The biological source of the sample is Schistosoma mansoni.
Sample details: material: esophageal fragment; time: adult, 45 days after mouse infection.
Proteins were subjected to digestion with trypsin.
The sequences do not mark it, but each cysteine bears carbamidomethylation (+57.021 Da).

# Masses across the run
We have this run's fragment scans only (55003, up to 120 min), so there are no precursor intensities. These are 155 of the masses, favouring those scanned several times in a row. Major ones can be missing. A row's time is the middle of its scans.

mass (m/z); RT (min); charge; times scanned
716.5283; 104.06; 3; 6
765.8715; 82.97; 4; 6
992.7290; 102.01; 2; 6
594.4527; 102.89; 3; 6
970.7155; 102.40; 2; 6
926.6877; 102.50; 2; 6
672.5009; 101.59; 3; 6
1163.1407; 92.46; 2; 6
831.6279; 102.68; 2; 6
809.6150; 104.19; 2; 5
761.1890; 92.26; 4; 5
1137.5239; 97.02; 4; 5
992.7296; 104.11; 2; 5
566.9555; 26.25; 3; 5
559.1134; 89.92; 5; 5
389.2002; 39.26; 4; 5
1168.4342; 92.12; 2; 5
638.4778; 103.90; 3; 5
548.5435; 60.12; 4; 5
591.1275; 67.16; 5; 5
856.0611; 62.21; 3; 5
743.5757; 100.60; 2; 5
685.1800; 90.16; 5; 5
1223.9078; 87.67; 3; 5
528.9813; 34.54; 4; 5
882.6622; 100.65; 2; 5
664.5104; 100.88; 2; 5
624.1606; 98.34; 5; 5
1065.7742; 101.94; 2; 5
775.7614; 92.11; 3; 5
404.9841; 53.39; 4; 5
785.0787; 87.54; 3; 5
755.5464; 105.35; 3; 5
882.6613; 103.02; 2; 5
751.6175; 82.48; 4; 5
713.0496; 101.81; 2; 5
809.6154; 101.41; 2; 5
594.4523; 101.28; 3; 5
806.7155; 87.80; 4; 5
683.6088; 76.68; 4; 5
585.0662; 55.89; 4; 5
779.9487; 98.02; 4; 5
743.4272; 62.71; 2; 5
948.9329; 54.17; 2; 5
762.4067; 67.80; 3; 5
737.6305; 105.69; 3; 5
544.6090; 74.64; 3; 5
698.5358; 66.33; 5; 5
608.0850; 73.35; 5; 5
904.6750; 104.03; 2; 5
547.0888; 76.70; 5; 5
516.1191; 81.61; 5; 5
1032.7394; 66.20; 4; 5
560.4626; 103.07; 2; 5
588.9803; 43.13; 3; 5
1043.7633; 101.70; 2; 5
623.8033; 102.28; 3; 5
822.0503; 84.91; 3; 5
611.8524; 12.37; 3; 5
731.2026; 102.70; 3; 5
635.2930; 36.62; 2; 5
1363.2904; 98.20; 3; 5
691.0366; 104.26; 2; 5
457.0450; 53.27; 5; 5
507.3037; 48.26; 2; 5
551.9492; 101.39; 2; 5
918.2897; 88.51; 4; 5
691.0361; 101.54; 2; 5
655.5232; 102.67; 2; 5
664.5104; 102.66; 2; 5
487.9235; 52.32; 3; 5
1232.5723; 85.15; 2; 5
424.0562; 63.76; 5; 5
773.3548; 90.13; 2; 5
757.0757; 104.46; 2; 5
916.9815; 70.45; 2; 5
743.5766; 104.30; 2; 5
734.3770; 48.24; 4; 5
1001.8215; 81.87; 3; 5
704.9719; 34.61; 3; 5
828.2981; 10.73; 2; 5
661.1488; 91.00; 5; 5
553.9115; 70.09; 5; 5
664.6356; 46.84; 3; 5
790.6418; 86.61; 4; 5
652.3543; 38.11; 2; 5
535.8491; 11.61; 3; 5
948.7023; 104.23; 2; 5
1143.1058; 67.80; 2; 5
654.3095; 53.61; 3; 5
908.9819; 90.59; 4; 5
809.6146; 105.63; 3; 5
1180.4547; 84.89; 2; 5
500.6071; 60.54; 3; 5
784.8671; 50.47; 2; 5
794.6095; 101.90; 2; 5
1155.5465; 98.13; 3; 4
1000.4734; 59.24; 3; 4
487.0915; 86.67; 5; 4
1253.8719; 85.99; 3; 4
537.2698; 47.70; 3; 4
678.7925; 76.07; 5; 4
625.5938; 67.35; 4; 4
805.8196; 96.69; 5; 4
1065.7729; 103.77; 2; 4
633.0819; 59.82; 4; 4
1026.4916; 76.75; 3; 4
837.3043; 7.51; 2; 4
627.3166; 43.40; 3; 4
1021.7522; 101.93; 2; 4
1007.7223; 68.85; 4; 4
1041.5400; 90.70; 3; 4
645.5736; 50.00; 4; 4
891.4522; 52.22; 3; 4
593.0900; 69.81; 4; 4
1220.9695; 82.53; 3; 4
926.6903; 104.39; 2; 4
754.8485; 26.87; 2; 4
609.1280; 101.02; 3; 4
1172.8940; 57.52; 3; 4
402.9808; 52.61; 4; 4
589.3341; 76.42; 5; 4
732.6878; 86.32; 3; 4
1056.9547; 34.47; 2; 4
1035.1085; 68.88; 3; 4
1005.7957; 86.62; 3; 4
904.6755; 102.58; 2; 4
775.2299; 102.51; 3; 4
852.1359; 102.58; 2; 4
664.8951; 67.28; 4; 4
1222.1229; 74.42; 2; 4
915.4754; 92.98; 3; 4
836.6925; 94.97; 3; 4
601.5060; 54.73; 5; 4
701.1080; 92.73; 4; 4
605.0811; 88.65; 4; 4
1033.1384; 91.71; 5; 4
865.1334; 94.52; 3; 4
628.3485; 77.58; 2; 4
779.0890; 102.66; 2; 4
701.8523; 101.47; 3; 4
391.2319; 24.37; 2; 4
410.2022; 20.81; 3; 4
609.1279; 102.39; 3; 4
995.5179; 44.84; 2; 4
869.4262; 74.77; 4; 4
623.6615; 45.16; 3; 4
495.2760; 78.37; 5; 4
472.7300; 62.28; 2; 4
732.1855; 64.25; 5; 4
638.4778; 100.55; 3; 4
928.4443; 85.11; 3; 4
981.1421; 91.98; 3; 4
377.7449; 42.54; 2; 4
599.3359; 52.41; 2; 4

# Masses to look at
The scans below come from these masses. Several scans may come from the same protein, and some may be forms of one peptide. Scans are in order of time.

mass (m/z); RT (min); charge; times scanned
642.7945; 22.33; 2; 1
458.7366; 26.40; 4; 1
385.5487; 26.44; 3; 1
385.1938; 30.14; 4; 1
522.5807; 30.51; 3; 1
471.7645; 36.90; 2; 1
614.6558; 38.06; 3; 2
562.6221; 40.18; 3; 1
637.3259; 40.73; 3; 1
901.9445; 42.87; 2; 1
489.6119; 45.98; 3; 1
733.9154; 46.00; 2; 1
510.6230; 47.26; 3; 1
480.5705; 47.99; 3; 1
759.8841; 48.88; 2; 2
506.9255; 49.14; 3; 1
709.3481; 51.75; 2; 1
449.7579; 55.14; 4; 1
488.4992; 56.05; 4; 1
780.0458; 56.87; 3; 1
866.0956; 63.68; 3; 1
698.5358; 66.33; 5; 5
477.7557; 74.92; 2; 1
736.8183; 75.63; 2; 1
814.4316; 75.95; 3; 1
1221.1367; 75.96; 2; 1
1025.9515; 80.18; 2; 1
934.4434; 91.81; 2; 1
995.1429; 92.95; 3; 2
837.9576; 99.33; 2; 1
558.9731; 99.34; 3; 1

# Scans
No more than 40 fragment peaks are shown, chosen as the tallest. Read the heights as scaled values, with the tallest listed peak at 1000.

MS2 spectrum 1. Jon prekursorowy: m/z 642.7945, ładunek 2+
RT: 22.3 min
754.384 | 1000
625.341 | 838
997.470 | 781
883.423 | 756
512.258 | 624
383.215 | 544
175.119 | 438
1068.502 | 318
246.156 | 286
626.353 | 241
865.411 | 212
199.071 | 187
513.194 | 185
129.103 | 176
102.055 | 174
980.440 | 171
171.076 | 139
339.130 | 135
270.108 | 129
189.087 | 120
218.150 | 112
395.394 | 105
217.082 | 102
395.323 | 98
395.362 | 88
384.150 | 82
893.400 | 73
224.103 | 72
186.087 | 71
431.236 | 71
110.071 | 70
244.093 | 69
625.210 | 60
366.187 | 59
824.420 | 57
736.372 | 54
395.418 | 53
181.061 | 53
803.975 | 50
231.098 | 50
Sequence: ESANEELEHAR
Probability: 0.99
Source protein: Ferritin (A0A3Q0KGW0)
Fragment assignments: a1 (102.055); imm. H (110.071); y1 (175.119); internal AN (186.087); a2 (189.087); b2-H2O (199.071); b2 (217.082); internal NE (244.093); y2 (246.156); b3-H2O (270.108); y3-NH3 (366.187); y3 (383.215); b4-H2O (384.150); y4 (512.258); b5-H2O (513.194); y5 (625.341); y6-H2O (736.372); y6 (754.384); y7-H2O (865.411); y7 (883.423); y8-NH3 (980.440); y8 (997.470); y9 (1068.502)

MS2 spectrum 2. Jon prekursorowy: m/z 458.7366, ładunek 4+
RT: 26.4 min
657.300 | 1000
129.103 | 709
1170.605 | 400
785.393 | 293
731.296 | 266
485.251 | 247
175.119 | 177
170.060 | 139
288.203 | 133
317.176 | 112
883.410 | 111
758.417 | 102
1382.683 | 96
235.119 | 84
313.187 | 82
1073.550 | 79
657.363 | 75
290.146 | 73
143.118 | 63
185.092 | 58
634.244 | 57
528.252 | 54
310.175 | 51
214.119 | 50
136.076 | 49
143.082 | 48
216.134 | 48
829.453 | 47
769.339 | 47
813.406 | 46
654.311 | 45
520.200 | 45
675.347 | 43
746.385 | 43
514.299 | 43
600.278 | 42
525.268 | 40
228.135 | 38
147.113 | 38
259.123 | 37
Sequence: HPSKPDPSGVCRPELR
Probability: 0.90
Source protein: Putative retinoblastoma-binding protein 4 (Rbbp4) (A0A3Q0KVE1)
Fragment assignments: y1 (175.119); b2 (235.119); y2 (288.203); internal PSK (313.187); y8-NH3(2+) (485.251); y4 (514.299); internal PSKPD (525.268); y6-NH3 (813.406); y9 (1073.550); y10 (1170.605); y12 (1382.683)

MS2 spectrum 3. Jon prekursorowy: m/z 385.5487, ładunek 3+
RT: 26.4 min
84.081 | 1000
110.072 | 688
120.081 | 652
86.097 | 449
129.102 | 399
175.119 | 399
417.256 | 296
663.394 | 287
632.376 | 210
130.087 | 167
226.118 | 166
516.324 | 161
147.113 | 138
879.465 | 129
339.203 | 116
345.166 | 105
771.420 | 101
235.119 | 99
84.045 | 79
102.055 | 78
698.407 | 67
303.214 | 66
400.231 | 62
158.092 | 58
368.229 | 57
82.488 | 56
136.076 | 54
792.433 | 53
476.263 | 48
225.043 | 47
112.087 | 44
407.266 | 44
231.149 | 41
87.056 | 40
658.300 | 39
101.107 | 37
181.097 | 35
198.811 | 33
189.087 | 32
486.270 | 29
Sequence: KFSEFVNKR
Probability: 0.99
Source protein: Ferritin (A0A3Q0KGW0)
Fragment assignments: imm. E-H2O (84.045); imm. K-NH3 (84.081); imm. N (87.056); a1 (101.107); imm. E (102.055); imm. R-NH3 (112.087); imm. F (120.081); y1-NH3 (158.092); y1 (175.119); y2 (303.214); y3-NH3 (400.231); y3 (417.256); y4 (516.324); y5 (663.394); y6 (792.433); y7 (879.465)

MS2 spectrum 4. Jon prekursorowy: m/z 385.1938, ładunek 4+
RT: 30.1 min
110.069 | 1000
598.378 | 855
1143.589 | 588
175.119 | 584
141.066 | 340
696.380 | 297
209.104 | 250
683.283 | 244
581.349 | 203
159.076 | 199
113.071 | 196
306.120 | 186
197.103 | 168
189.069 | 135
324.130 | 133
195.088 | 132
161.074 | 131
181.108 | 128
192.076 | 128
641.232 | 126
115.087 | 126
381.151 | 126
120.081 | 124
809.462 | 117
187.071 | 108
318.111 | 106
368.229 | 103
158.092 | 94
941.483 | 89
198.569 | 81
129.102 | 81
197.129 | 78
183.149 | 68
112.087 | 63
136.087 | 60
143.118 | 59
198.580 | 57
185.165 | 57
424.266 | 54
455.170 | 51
Sequence: ADAHGMEIDGRPIR
Probability: 0.90
Source protein: Transformer-2-related (G4VPR1)
Fragment assignments: imm. H (110.069); imm. R-NH3 (112.087); y1-NH3 (158.092); a2 (159.076); internal GM-CO (161.074); y1 (175.119); internal AH-CO (181.108); b2 (187.071); internal GM (189.069); internal HG (195.088); internal AH (209.104); internal GME (318.111); internal DAH (324.130); y3-NH3 (368.229); internal DAHG (381.151); internal GRPI (424.266); internal HGME (455.170); y5-NH3 (581.349); y5 (598.378); y6-NH3 (696.380); y7-NH3 (809.462); y10 (1143.589)

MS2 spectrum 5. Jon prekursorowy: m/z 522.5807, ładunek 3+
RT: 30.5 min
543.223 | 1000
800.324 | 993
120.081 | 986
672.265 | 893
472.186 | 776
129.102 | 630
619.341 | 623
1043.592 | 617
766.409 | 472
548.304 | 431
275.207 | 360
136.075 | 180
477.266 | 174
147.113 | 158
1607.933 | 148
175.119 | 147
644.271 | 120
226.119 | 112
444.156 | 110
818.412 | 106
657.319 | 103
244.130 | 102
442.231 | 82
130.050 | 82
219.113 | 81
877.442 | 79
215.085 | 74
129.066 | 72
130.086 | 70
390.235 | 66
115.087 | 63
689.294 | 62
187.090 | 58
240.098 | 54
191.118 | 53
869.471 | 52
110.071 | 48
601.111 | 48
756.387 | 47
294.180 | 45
Sequence: DPTSHDFFIDMLK
Probability: 0.75
Source protein: Smp_204390 (G4LX22), if the peptide is right
Fragment assignments: imm. H (110.071); imm. F (120.081); y1-H2O (129.102); y1-NH3 (130.086); y1 (147.113); y5 (619.341); y6 (766.409); b7 (800.324)

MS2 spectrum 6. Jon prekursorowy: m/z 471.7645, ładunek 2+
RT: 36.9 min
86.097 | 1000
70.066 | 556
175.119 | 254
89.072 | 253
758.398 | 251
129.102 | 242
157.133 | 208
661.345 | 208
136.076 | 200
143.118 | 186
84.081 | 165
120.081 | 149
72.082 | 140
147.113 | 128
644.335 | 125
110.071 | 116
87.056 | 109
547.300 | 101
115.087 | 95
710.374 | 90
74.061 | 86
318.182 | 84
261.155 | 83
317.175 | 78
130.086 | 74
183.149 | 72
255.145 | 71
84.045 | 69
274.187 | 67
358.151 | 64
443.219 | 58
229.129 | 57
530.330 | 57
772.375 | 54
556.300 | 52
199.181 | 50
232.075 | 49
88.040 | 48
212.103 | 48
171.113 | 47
Sequence: ALPNCLVR
Probability: 0.99
Source protein: Phospholipid-transporting ATPase (A0A3Q0KJ05)
Fragment assignments: imm. P (70.066); imm. V (72.082); imm. L/I (86.097); imm. N (87.056); a2 (157.133); y1 (175.119); internal PN (212.103); y2 (274.187); y4 (547.300); y5 (661.345); y6 (758.398)

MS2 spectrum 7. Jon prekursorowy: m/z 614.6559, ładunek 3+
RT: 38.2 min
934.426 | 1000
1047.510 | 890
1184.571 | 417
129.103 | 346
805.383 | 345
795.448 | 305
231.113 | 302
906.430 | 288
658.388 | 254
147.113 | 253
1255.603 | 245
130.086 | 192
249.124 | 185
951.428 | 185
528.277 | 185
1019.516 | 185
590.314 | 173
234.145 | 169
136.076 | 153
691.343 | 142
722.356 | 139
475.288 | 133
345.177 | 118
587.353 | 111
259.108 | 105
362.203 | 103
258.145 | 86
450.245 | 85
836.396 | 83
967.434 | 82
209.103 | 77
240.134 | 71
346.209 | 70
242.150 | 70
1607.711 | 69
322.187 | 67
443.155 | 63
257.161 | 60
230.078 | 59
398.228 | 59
Sequence: RLEEYNELHALQAQK
Probability: 0.99
Source protein: ATP synthase F(0) complex subunit e, mitochondrial (G4VJN6)
Fragment assignments: y1-H2O (129.103); y1-NH3 (130.086); imm. Y (136.076); y1 (147.113); internal HA (209.103); internal LQ (242.150); y2-H2O (257.161); y2-NH3 (258.145); internal LHA (322.187); y3 (346.209); y7(2+) (398.228); internal HALQ (450.245); b4 (528.277); y5 (587.353); y6 (658.388); b5 (691.343); y12(2+) (722.356); y7 (795.448); b6 (805.383); a7 (906.430); b7 (934.426); a8 (1019.516); b8 (1047.510); b9 (1184.571); b10 (1255.603)

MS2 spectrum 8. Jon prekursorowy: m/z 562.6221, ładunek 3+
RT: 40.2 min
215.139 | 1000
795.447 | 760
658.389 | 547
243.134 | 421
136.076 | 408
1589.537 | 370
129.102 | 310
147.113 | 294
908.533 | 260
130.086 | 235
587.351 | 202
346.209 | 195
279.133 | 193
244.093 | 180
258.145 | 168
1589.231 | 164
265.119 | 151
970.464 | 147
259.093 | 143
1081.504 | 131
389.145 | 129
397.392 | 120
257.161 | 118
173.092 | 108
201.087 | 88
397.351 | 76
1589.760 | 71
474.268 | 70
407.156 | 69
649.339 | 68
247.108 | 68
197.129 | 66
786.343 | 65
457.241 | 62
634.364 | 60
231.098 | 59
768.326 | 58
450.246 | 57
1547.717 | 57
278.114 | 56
Compared with scan 7, the neutral mass is about 156.10 Da lighter. Shared peaks include that scan's y1, y3, y5, y6 and y7.
Sequence: LEEYNELHALQAQK
Probability: 0.99
Source protein: ATP synthase F(0) complex subunit e, mitochondrial (G4VJN6)
Fragment assignments: y1-H2O (129.102); y1-NH3 (130.086); imm. Y (136.076); y1 (147.113); a2 (215.139); internal EE-CO (231.098); b2 (243.134); internal NE (244.093); y2-H2O (257.161); y2-NH3 (258.145); internal EE (259.093); internal YN (278.114); y3 (346.209); internal EYN-H2O (389.145); internal EYN (407.156); internal HALQ (450.246); y4-NH3 (457.241); y4 (474.268); y5 (587.351); y6 (658.389); y7 (795.447); y8 (908.533); b9-H2O (1081.504)

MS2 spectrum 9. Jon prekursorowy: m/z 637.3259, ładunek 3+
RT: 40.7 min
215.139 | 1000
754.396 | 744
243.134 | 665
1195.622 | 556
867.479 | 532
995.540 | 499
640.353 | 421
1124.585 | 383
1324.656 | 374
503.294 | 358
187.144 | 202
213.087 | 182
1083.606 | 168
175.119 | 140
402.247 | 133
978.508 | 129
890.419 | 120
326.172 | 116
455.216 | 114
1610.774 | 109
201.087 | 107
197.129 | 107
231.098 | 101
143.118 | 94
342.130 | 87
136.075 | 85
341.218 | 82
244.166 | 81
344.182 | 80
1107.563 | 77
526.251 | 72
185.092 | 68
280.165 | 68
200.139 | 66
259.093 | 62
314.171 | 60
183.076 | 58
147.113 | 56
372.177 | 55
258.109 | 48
Sequence: LEETLEAEQLNHTNLR
Probability: 0.99
Source protein: Tropomyosin II isoform 16 (S5TM20)
Fragment assignments: y1 (175.119); internal EA-H2O (183.076); internal EA (201.087); internal ET-H2O (213.087); a2 (215.139); internal ET (231.098); b2 (243.134); internal EQ (258.109); internal EE (259.093); internal LEA (314.171); a3 (344.182); b3 (372.177); y3 (402.247); b4-H2O (455.216); y4 (503.294); y5 (640.353); y6 (754.396); y7 (867.479); y8-NH3 (978.508); y8 (995.540); y9-NH3 (1107.563); y9 (1124.585); y10 (1195.622); y11 (1324.656)

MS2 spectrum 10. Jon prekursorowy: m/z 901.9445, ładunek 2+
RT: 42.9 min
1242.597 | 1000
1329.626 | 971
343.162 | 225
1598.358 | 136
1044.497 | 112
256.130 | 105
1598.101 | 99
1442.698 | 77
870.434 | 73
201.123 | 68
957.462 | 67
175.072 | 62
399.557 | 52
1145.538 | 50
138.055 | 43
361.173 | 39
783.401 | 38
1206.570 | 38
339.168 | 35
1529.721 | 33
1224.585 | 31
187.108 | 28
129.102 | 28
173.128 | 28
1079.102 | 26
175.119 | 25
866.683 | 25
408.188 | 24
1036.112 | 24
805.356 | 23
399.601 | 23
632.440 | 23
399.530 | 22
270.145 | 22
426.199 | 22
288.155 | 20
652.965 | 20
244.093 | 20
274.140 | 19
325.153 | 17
Sequence: SSVSISPTSSSSSFTVSR
Probability: 0.99
Source protein: Putative neurobeachin (A0A3Q0KQA7)
Fragment assignments: internal SI-CO (173.128); b2 (175.072); y1 (175.119); internal SV (187.108); internal SI (201.123); b3-H2O (256.130); internal SIS-H2O (270.145); b3 (274.140); internal SIS (288.155); b4-H2O (343.162); b4 (361.173); y7 (783.401); y8 (870.434); y9 (957.462); y10 (1044.497); y11 (1145.538); y12-H2O (1224.585); y12 (1242.597); y13 (1329.626); y14 (1442.698)

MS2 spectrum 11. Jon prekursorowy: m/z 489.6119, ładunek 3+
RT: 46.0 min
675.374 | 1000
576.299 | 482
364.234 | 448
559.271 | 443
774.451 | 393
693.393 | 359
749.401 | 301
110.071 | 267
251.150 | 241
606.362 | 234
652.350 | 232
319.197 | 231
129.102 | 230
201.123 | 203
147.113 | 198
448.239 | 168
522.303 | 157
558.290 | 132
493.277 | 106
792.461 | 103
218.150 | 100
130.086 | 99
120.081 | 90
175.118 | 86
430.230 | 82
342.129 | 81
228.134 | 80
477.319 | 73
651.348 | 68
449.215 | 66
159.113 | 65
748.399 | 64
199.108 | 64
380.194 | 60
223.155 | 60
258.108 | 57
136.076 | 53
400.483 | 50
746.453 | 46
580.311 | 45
Sequence: ILHLESVVQETAK
Probability: 0.99
Source protein: Tropomyosin II isoform 16 (S5TM20)
Fragment assignments: imm. H (110.071); y1-H2O (129.102); y1-NH3 (130.086); y1 (147.113); y2-NH3 (201.123); y2 (218.150); internal LH-CO (223.155); internal VQ (228.134); internal LH (251.150); internal QE (258.108); y3 (319.197); b3 (364.234); internal HLE (380.194); y4-H2O (430.230); y4 (448.239); b4 (477.319); internal LHLE (493.277); y5-H2O (558.290); y5-NH3 (559.271); y5 (576.299); b5 (606.362); b12-NH3(2+) (652.350); y6 (675.374); b6 (693.393); b7 (792.461)

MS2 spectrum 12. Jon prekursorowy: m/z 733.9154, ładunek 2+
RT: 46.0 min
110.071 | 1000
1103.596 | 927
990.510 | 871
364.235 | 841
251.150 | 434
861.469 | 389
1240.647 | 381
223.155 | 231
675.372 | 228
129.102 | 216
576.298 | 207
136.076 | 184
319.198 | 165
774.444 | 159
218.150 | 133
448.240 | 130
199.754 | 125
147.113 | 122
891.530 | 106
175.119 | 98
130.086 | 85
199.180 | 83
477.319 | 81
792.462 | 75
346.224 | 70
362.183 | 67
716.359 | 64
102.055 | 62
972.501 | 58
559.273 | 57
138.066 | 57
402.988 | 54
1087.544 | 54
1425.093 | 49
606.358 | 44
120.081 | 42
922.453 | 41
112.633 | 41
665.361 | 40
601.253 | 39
Same neutral mass as scan 11, at another charge and at about the same time. Recurring here: scan 11's b5, b7, y1, y2, y3, y4, y5 and y6.
Sequence: ILHLESVVQETAK
Probability: 0.99
Source protein: Tropomyosin II isoform 16 (S5TM20)
Fragment assignments: imm. E (102.055); imm. H (110.071); y1-H2O (129.102); y1-NH3 (130.086); y1 (147.113); a2 (199.180); y2 (218.150); internal LH-CO (223.155); internal LH (251.150); y3 (319.198); b3-H2O (346.224); b3 (364.235); y4 (448.240); b4 (477.319); y5-NH3 (559.273); y5 (576.298); b5 (606.358); y6 (675.372); b7 (792.462); y8 (861.469); b8 (891.530); y9-H2O (972.501); y9 (990.510); y10 (1103.596); y11 (1240.647)

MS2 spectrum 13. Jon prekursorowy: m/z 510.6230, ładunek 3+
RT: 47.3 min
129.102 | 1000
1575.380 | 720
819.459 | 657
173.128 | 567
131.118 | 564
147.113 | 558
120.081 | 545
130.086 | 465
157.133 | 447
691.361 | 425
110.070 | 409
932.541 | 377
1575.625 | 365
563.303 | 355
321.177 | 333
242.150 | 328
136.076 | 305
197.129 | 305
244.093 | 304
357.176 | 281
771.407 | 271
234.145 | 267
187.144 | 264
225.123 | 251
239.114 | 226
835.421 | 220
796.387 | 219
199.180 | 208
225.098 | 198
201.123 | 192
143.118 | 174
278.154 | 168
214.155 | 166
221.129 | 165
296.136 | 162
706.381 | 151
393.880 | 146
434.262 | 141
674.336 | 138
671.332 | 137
Sequence: LQIDQLKQELSSK
Probability: 0.98
Source protein: Tropomyosin II isoform 16 (S5TM20)
Fragment assignments: y1-H2O (129.102); y1-NH3 (130.086); y1 (147.113); a2 (214.155); b2-NH3 (225.123); y2 (234.145); b2 (242.150); y3 (321.177); internal QID (357.176); y4 (434.262); y5 (563.303); y6-NH3 (674.336); y6 (691.361); y7 (819.459); y8 (932.541)

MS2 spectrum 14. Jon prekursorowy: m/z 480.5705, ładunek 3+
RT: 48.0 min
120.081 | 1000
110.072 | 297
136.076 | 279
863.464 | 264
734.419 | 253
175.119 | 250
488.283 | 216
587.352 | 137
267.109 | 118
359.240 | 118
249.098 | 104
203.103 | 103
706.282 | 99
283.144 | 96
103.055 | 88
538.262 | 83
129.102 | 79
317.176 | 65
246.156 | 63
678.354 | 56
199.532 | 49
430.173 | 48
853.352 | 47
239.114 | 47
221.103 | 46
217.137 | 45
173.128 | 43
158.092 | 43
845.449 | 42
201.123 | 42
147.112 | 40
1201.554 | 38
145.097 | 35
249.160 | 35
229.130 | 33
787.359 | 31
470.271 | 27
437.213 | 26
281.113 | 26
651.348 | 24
Sequence: FYEHEFVELAR
Probability: 0.99
Source protein: Phospholipid-transporting ATPase (A0A3Q0KJ05)
Fragment assignments: imm. H (110.072); imm. F (120.081); imm. Y (136.076); y1-NH3 (158.092); y1 (175.119); y2-NH3 (229.130); internal EH-CO (239.114); y2 (246.156); internal EH-H2O (249.098); internal EH (267.109); a2 (283.144); y3 (359.240); internal YEH (430.173); y4-H2O (470.271); y4 (488.283); y5 (587.352); b5 (706.282); y6 (734.419); y7-H2O (845.449); b6 (853.352); y7 (863.464)
Probable co-eluting peptide: ILHAGGEIITFDR (3+, m/z 481.27): y3 (437.213); y4 (538.262); y5 (651.348); b7 (678.354)

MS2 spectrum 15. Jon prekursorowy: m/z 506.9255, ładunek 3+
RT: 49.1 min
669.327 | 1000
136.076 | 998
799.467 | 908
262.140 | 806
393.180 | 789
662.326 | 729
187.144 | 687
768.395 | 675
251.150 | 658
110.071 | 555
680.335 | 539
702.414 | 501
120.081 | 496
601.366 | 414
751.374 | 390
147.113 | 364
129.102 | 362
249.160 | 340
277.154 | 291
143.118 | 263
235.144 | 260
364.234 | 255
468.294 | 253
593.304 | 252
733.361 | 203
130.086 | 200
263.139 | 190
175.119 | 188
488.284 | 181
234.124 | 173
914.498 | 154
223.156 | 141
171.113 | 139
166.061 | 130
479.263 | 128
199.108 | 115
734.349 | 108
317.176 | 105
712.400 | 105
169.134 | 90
Sequence: LHLDNSAVYLMDK
Probability: 0.99
Source protein: Ferritin (A0A3Q0KGW0)
Fragment assignments: imm. H (110.071); y1-H2O (129.102); y1-NH3 (130.086); imm. Y (136.076); internal AV-CO (143.118); y1 (147.113); internal AV (171.113); a2 (223.156); internal VY-CO (235.144); internal YL-CO (249.160); b2 (251.150); y2 (262.140); internal VY (263.139); internal YL (277.154); b3 (364.234); y3 (393.180); b4 (479.263); b5 (593.304); b6-H2O (662.326); y5 (669.327); b6 (680.335); b7-H2O (733.361); b7-NH3 (734.349); b7 (751.374); y6 (768.395)
Probable co-eluting peptide: TLPTLLAER (2+, m/z 507.30): y1 (175.119); y4 (488.284); y5 (601.366); y6 (702.414); y7 (799.467)

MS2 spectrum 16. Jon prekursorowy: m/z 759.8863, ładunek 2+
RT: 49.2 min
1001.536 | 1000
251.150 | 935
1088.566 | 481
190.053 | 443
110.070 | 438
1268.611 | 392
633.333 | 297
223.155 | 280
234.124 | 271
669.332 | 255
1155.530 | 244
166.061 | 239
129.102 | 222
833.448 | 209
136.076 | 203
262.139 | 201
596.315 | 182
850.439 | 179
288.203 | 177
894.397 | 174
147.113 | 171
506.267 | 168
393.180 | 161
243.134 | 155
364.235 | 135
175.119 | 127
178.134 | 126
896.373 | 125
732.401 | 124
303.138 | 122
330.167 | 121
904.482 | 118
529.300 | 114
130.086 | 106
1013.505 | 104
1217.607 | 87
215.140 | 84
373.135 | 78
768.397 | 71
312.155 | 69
The same neutral mass as scan 15, in a different charge state and at about the same time. The peaks in common include that scan's b2, b3, y1, y2, y3, y5 and y6.
Sequence: LHLDNSAVYLMDK
Probability: 0.99
Source protein: Ferritin (A0A3Q0KGW0)
Fragment assignments: imm. H (110.070); y1-H2O (129.102); y1-NH3 (130.086); imm. Y (136.076); y1 (147.113); a2 (223.155); b2 (251.150); y2 (262.139); b3 (364.235); y3 (393.180); y4 (506.267); y5 (669.332); y6 (768.397); b8 (850.439); b9 (1013.505); y10 (1155.530); y11 (1268.611)

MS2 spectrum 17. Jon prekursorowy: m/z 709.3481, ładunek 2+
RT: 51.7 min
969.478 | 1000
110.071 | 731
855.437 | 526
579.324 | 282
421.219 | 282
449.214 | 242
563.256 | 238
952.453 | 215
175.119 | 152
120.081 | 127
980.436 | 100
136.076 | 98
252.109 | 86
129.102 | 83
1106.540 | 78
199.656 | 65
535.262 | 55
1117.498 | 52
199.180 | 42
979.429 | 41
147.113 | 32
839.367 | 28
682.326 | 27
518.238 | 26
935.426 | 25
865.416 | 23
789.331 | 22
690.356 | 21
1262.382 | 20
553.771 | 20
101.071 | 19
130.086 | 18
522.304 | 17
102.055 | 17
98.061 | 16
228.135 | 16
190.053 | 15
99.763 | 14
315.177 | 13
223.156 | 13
Sequence: (pyro)-QSIHNFEGTFVR
Probability: 0.99
Source protein: Phospholipid-transporting ATPase (A0A3Q0KJ05)
Fragment assignments: imm. Q (101.071); imm. E (102.055); imm. H (110.071); imm. F (120.081); y1 (175.119); internal HN (252.109); a4 (421.219); b4 (449.214); y4 (522.304); a5 (535.262); y9(2+) (553.771); b5 (563.256); y5 (579.324); y6-H2O (690.356); b7 (839.367); y7 (855.437); y8-NH3 (952.453); y8 (969.478); b9-H2O (979.429); y9 (1106.540)

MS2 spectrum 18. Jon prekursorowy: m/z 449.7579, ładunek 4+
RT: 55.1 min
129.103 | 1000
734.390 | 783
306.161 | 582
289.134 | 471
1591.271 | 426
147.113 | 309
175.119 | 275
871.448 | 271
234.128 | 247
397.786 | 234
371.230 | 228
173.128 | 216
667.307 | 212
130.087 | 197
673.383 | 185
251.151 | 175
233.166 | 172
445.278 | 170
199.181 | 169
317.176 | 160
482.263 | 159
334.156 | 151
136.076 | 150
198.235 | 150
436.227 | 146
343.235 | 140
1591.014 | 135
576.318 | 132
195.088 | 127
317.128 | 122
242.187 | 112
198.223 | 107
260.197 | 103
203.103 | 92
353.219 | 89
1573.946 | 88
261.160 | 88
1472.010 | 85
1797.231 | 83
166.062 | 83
Sequence: LKELQSIIHGTMGQLK
Probability: 0.99
Source protein: Tropomyosin II isoform 16 (S5TM20)
Fragment assignments: y1-H2O (129.103); y1-NH3 (130.087); y1 (147.113); b2 (242.187); y2 (260.197); internal MGQ (317.128); a3 (343.235); b3-H2O (353.219); b3 (371.230); y8(2+) (436.227); y4 (445.278); y5 (576.318); y7 (734.390); y8 (871.448)

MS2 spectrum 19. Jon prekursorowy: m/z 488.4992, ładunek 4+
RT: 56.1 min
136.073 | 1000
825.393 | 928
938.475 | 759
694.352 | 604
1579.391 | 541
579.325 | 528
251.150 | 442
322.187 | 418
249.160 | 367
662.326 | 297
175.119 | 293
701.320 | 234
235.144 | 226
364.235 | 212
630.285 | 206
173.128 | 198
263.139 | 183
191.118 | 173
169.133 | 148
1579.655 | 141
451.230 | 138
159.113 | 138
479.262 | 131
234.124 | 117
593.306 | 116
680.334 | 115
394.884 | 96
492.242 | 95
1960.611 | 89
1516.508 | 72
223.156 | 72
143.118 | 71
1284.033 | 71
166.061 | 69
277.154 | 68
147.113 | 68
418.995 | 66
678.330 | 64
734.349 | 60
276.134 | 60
Relative to scan 16, this peptide measures about 432.21 Da heavier. The peaks in common include that scan's b2 and b3. Moved by the same mass: scan 16's y1 to 579.325 (y4 here), y2 to 694.352 (y5 here), y3 to 825.393 (y6 here), y4 to 938.475 (y7 here).
Sequence: LHLDNSAVYLMDKEFR
Probability: 0.99
Source protein: Ferritin (A0A3Q0KGW0)
Fragment assignments: y1 (175.119); a2 (223.156); internal VY-CO (235.144); internal YL-CO (249.160); b2 (251.150); internal VY (263.139); internal YL (277.154); y2 (322.187); b3 (364.235); y3 (451.230); b4 (479.262); y4 (579.325); b5 (593.306); b6-H2O (662.326); b6 (680.334); y5 (694.352); b7-NH3 (734.349); y6 (825.393); y7 (938.475)

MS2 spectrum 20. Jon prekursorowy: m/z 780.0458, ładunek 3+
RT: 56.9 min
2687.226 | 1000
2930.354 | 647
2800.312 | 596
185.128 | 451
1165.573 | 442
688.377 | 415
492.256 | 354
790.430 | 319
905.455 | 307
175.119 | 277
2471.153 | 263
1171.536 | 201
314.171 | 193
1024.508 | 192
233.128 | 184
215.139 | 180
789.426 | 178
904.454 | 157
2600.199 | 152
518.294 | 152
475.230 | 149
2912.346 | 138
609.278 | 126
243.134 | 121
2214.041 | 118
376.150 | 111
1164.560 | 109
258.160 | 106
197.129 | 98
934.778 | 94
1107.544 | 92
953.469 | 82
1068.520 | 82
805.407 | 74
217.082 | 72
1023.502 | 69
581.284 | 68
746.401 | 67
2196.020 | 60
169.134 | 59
Sequence: no reliable match

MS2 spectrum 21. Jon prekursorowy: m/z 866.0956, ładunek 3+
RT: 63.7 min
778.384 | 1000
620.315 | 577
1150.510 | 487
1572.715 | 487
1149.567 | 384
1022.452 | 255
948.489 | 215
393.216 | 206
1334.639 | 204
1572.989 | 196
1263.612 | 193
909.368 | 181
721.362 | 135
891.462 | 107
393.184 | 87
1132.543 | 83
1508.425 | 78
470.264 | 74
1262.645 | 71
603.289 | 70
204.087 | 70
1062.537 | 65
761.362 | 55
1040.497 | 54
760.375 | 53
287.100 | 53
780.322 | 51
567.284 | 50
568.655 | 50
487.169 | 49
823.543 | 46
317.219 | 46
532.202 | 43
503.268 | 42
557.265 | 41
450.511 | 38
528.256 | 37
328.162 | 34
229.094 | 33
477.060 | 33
Sequence: DGNIDHQELQLALSNGIGTPFNSR
Probability: 0.99
Source protein: Programmed cell death protein, putative (A0A3Q0KH72)
Fragment assignments: b3 (287.100); y5-NH3 (603.289); y5 (620.315); y6 (721.362); y7-H2O (760.375); y7-NH3 (761.362); y7 (778.384); b7 (780.322); y8 (891.462); b8 (909.368); y9 (948.489); b9 (1022.452); y10 (1062.537); y11-NH3 (1132.543); y11 (1149.567); b10 (1150.510); y12 (1262.645); b11 (1263.612); b12 (1334.639)

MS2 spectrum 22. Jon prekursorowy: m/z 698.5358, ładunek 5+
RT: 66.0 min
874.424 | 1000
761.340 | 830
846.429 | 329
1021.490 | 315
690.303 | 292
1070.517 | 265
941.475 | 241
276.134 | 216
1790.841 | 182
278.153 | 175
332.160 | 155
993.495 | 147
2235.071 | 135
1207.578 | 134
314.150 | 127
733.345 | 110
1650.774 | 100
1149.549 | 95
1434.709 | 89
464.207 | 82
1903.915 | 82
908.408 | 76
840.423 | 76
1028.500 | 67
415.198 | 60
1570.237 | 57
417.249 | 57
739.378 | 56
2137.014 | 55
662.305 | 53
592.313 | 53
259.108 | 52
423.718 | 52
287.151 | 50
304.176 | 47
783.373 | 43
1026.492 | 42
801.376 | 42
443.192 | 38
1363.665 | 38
Sequence: unknown

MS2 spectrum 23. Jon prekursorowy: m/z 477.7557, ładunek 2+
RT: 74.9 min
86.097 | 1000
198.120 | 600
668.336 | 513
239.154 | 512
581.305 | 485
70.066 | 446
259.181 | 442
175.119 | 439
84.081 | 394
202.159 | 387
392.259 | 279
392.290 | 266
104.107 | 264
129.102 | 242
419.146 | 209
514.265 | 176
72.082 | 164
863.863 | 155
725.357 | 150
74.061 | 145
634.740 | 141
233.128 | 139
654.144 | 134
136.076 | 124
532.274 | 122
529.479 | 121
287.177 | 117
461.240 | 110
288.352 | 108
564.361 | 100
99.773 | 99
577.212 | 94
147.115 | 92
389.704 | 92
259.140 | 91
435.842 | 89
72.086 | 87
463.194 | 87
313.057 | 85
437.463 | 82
Sequence: unknown

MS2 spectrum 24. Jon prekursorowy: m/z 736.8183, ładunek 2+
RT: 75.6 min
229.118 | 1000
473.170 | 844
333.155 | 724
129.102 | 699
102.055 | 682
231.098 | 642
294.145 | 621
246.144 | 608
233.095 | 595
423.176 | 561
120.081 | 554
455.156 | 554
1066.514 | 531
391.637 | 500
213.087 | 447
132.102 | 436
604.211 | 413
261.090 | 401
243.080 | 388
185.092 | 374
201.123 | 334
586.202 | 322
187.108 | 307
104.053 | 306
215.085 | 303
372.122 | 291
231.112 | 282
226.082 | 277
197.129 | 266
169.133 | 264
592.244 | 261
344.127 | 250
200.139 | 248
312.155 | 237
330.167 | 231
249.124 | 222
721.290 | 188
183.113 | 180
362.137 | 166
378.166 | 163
Sequence: EMETMFTEVENI
Probability: 0.90
Source protein: Tropomyosin II isoform 16 (S5TM20)
Fragment assignments: a1 (102.055); imm. M (104.053); imm. F (120.081); y1 (132.102); internal ET-H2O (213.087); y2-NH3 (229.118); internal ET (231.098); internal FT-H2O (231.112); a2 (233.095); b2-H2O (243.080); y2 (246.144); internal FT (249.124); b2 (261.090); internal TEV-H2O (312.155); internal TEV (330.167); a3 (362.137); b3-H2O (372.122); internal FTE (378.166); b4-H2O (473.170); b5-H2O (604.211)

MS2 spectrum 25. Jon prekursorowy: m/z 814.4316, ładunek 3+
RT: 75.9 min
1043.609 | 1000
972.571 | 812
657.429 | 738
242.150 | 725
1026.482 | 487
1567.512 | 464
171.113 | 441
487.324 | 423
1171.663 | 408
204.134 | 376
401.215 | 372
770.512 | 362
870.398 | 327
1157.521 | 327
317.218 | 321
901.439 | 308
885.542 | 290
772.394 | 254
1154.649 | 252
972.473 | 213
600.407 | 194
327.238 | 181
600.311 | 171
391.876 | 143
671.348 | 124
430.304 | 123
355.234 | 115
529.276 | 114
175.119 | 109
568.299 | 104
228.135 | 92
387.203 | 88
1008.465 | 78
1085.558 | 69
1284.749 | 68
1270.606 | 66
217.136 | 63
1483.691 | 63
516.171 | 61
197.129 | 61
Sequence: VAAIGDGGNDVGMIQASDLGLGLLGK
Probability: 0.99
Source protein: Phospholipid-transporting ATPase (A0A3Q0KJ05)
Fragment assignments: b2 (171.113); y2 (204.134); internal GLG (228.135); b3 (242.150); y3 (317.218); a4 (327.238); b4 (355.234); y4 (430.304); y5 (487.324); y6 (600.407); y7 (657.429); y8 (770.512); b10 (870.398); y9 (885.542); y10 (972.571); b12-H2O (1008.465); b12 (1026.482); y11 (1043.609); y12-NH3 (1154.649); b13 (1157.521); y12 (1171.663); b14 (1270.606); y13 (1284.749)
Probable co-eluting peptide: VSVFAPVELESEALAETAAQPER (3+, m/z 815.08): y1 (175.119); y3 (401.215); y4 (529.276); y5 (600.311); y6 (671.348); y7 (772.394); y8 (901.439); y9 (972.473); y10 (1085.558)

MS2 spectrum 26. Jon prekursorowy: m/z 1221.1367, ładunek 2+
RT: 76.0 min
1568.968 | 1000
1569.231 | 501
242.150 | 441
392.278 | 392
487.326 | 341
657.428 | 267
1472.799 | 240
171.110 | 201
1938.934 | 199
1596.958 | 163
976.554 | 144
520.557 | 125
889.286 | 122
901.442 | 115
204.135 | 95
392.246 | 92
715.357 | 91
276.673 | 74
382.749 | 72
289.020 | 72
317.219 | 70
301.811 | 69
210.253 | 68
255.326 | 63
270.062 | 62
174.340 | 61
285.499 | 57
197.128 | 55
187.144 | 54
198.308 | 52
Same neutral mass as scan 25, in a different charge state and at about the same time. The peaks in common include scan 25's b2, b3, y2, y3, y5 and y7.
Sequence: VAAIGDGGNDVGMIQASDLGLGLLGK
Probability: 0.90
Source protein: Phospholipid-transporting ATPase (A0A3Q0KJ05)
Fragment assignments: b2 (171.110); y2 (204.135); b3 (242.150); y3 (317.219); y5 (487.326); y7 (657.428); y15 (1472.799)

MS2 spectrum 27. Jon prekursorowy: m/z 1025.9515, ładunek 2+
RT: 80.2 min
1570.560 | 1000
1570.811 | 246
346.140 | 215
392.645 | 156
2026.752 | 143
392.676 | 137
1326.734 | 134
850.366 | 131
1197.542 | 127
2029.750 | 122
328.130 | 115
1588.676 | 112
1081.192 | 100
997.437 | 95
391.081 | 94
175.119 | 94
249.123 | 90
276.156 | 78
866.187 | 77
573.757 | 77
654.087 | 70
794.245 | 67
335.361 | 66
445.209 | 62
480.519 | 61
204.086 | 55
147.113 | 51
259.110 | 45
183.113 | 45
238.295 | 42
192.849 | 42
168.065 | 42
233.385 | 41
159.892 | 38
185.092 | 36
Sequence: EFSVDEFSLFDNVMDEK
Probability: 0.90
Source protein: Anoctamin (A0A5K4FED7)
Fragment assignments: y1 (147.113); a2 (249.123); b2-H2O (259.110); y2 (276.156); b3-H2O (346.140); b4-H2O (445.209); y7 (850.366); y8 (997.437); y10 (1197.542); y13 (1588.676)

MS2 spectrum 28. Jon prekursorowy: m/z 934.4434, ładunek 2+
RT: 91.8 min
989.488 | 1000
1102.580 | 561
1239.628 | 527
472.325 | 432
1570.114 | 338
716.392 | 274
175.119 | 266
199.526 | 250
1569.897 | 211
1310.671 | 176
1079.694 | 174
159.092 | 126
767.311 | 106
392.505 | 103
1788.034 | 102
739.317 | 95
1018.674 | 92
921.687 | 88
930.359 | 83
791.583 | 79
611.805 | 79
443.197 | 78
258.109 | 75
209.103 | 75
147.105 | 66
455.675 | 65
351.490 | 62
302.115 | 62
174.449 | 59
Sequence: not identified

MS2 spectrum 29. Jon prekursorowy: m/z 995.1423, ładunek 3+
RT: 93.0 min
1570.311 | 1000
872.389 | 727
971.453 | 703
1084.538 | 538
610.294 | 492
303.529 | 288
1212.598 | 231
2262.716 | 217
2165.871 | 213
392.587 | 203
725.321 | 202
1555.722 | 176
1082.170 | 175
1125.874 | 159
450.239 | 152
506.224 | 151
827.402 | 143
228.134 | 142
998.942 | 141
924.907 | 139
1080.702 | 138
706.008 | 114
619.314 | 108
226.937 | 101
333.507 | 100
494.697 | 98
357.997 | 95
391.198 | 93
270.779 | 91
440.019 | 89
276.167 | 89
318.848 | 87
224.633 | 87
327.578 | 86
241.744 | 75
Sequence: NLYDIFSQYGNIEDVQLVFDNYTGR
Probability: 0.90
Source protein: Transformer-2-related (G4VPR1)
Fragment assignments: b2 (228.134); b3 (391.198); b4 (506.224); y5 (610.294); b5 (619.314); y6 (725.321); y7 (872.389); y8 (971.453); y9 (1084.538); y10 (1212.598)

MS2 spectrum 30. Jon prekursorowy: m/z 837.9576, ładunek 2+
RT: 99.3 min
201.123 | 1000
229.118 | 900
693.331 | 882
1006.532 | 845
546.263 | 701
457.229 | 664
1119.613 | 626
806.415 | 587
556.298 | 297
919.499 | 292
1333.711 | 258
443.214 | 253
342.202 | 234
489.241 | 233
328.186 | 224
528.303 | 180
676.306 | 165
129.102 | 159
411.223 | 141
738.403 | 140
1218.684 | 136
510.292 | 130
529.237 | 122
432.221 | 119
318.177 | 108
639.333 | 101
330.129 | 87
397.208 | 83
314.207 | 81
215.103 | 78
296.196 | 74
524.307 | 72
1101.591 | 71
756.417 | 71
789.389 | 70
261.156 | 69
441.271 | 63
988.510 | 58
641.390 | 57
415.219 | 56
Sequence: DIIDVLSLLFGGNGNK
Probability: 0.99
Source protein: Uncharacterized protein (A0A3Q0KQX7)
Fragment assignments: y1-H2O (129.102); a2 (201.123); internal DV (215.103); b2 (229.118); y2 (261.156); a3 (314.207); y3 (318.177); internal IDV (328.186); b3 (342.202); internal DVLS (415.219); y4 (432.221); internal IIDV (441.271); b4 (457.229); y5 (489.241); a5 (528.303); y6-NH3 (529.237); y6 (546.263); b5 (556.298); y7-NH3 (676.306); y7 (693.331); b7-H2O (738.403); b7 (756.417); y8-NH3 (789.389); y8 (806.415); y9 (919.499); y10 (1006.532); y11 (1119.613); y12 (1218.684); y13 (1333.711)

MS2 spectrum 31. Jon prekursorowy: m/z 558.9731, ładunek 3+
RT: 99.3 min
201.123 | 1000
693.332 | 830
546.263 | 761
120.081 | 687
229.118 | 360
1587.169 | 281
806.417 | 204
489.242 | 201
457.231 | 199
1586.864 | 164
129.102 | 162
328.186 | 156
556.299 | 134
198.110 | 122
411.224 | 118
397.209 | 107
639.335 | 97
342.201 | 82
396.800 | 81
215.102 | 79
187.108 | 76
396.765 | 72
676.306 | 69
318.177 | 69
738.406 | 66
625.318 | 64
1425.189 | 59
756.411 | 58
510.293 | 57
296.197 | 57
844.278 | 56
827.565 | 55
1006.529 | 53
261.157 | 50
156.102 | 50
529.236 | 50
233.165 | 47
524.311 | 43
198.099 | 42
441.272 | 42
Same neutral mass as scan 30, at another charge and at about the same time. The peaks in common include scan 30's b7, y2, y3, y5, y6, y7, y8 and y10.
Sequence: DIIDVLSLLFGGNGNK
Probability: 0.99
Source protein: Uncharacterized protein (A0A3Q0KQX7)
Fragment assignments: imm. F (120.081); y1-H2O (129.102); internal DV-CO (187.108); a2 (201.123); internal DV (215.102); b2 (229.118); y2 (261.157); y3 (318.177); internal IDV (328.186); b3 (342.201); internal IIDV (441.272); b4 (457.231); y5 (489.242); y6-NH3 (529.236); y6 (546.263); b5 (556.299); y7-NH3 (676.306); y7 (693.332); b7-H2O (738.406); b7 (756.411); y8 (806.417); y10 (1006.529)

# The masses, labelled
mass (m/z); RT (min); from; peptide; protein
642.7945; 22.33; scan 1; ESANEELEHAR; Ferritin (A0A3Q0KGW0)
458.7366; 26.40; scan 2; HPSKPDPSGVCRPELR; Putative retinoblastoma-binding protein 4 (Rbbp4) (A0A3Q0KVE1)
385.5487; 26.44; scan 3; KFSEFVNKR; Ferritin (A0A3Q0KGW0)
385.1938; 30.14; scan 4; ADAHGMEIDGRPIR; Transformer-2-related (G4VPR1)
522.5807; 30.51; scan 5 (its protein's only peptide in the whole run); DPTSHDFFIDMLK (uncertain); Smp_204390 (G4LX22), if the peptide is right (rests on one peptide)
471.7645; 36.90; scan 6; ALPNCLVR; Phospholipid-transporting ATPase (A0A3Q0KJ05)
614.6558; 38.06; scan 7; RLEEYNELHALQAQK; ATP synthase F(0) complex subunit e, mitochondrial (G4VJN6)
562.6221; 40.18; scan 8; LEEYNELHALQAQK; ATP synthase F(0) complex subunit e, mitochondrial (G4VJN6)
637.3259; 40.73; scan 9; LEETLEAEQLNHTNLR; Tropomyosin II isoform 16 (S5TM20)
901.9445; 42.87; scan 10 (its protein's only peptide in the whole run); SSVSISPTSSSSSFTVSR; Putative neurobeachin (A0A3Q0KQA7) (rests on one peptide)
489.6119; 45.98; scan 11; ILHLESVVQETAK; Tropomyosin II isoform 16 (S5TM20)
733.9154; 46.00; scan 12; ILHLESVVQETAK; Tropomyosin II isoform 16 (S5TM20)
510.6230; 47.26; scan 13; LQIDQLKQELSSK; Tropomyosin II isoform 16 (S5TM20)
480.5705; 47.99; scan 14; FYEHEFVELAR; Phospholipid-transporting ATPase (A0A3Q0KJ05)
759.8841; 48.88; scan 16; LHLDNSAVYLMDK; Ferritin (A0A3Q0KGW0)
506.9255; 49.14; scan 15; LHLDNSAVYLMDK; Ferritin (A0A3Q0KGW0)
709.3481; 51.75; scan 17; (pyro)-QSIHNFEGTFVR; Phospholipid-transporting ATPase (A0A3Q0KJ05)
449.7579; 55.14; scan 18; LKELQSIIHGTMGQLK; Tropomyosin II isoform 16 (S5TM20)
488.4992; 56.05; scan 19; LHLDNSAVYLMDKEFR; Ferritin (A0A3Q0KGW0)
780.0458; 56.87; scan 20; unassigned; -
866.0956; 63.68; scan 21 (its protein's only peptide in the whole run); DGNIDHQELQLALSNGIGTPFNSR; Programmed cell death protein, putative (A0A3Q0KH72) (rests on one peptide)
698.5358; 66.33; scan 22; unassigned; -
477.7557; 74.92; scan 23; unassigned; -
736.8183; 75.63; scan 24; EMETMFTEVENI; Tropomyosin II isoform 16 (S5TM20)
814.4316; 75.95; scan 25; VAAIGDGGNDVGMIQASDLGLGLLGK; Phospholipid-transporting ATPase (A0A3Q0KJ05)
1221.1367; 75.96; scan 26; VAAIGDGGNDVGMIQASDLGLGLLGK; Phospholipid-transporting ATPase (A0A3Q0KJ05)
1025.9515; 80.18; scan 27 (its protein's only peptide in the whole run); EFSVDEFSLFDNVMDEK; Anoctamin (A0A5K4FED7) (rests on one peptide)
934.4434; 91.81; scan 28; unassigned; -
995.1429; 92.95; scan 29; NLYDIFSQYGNIEDVQLVFDNYTGR; Transformer-2-related (G4VPR1)
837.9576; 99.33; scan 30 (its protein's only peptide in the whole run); DIIDVLSLLFGGNGNK; Uncharacterized protein (A0A3Q0KQX7) (rests on one peptide)
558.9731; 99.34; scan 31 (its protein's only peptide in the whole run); DIIDVLSLLFGGNGNK; Uncharacterized protein (A0A3Q0KQX7) (rests on one peptide)

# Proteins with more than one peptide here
- Scans 1, 3, 15, 16 and 19: 4 peptides of Ferritin (A0A3Q0KGW0). These scans cover residues 75-94 and 175-190 of its 190 residues.
- Scans 4 and 29: 2 peptides of Transformer-2-related (G4VPR1). These scans cover residues 90-114 and 134-147 of its 198 residues.
- Scans 6, 14, 17, 25 and 26: 4 peptides of Phospholipid-transporting ATPase (A0A3Q0KJ05). These scans cover residues 239-250, 383-390, 763-773 and 803-828 of its 1069 residues.
- Scans 7 and 8: 2 peptides of ATP synthase F(0) complex subunit e, mitochondrial (G4VJN6). These scans cover residues 60-74 of its 89 residues.
- Scans 9, 11, 12, 13, 18 and 24: 5 peptides of Tropomyosin II isoform 16 (S5TM20). These scans cover residues 3-15, 89-101, 138-153, 204-219 and 221-232 of its 232 residues.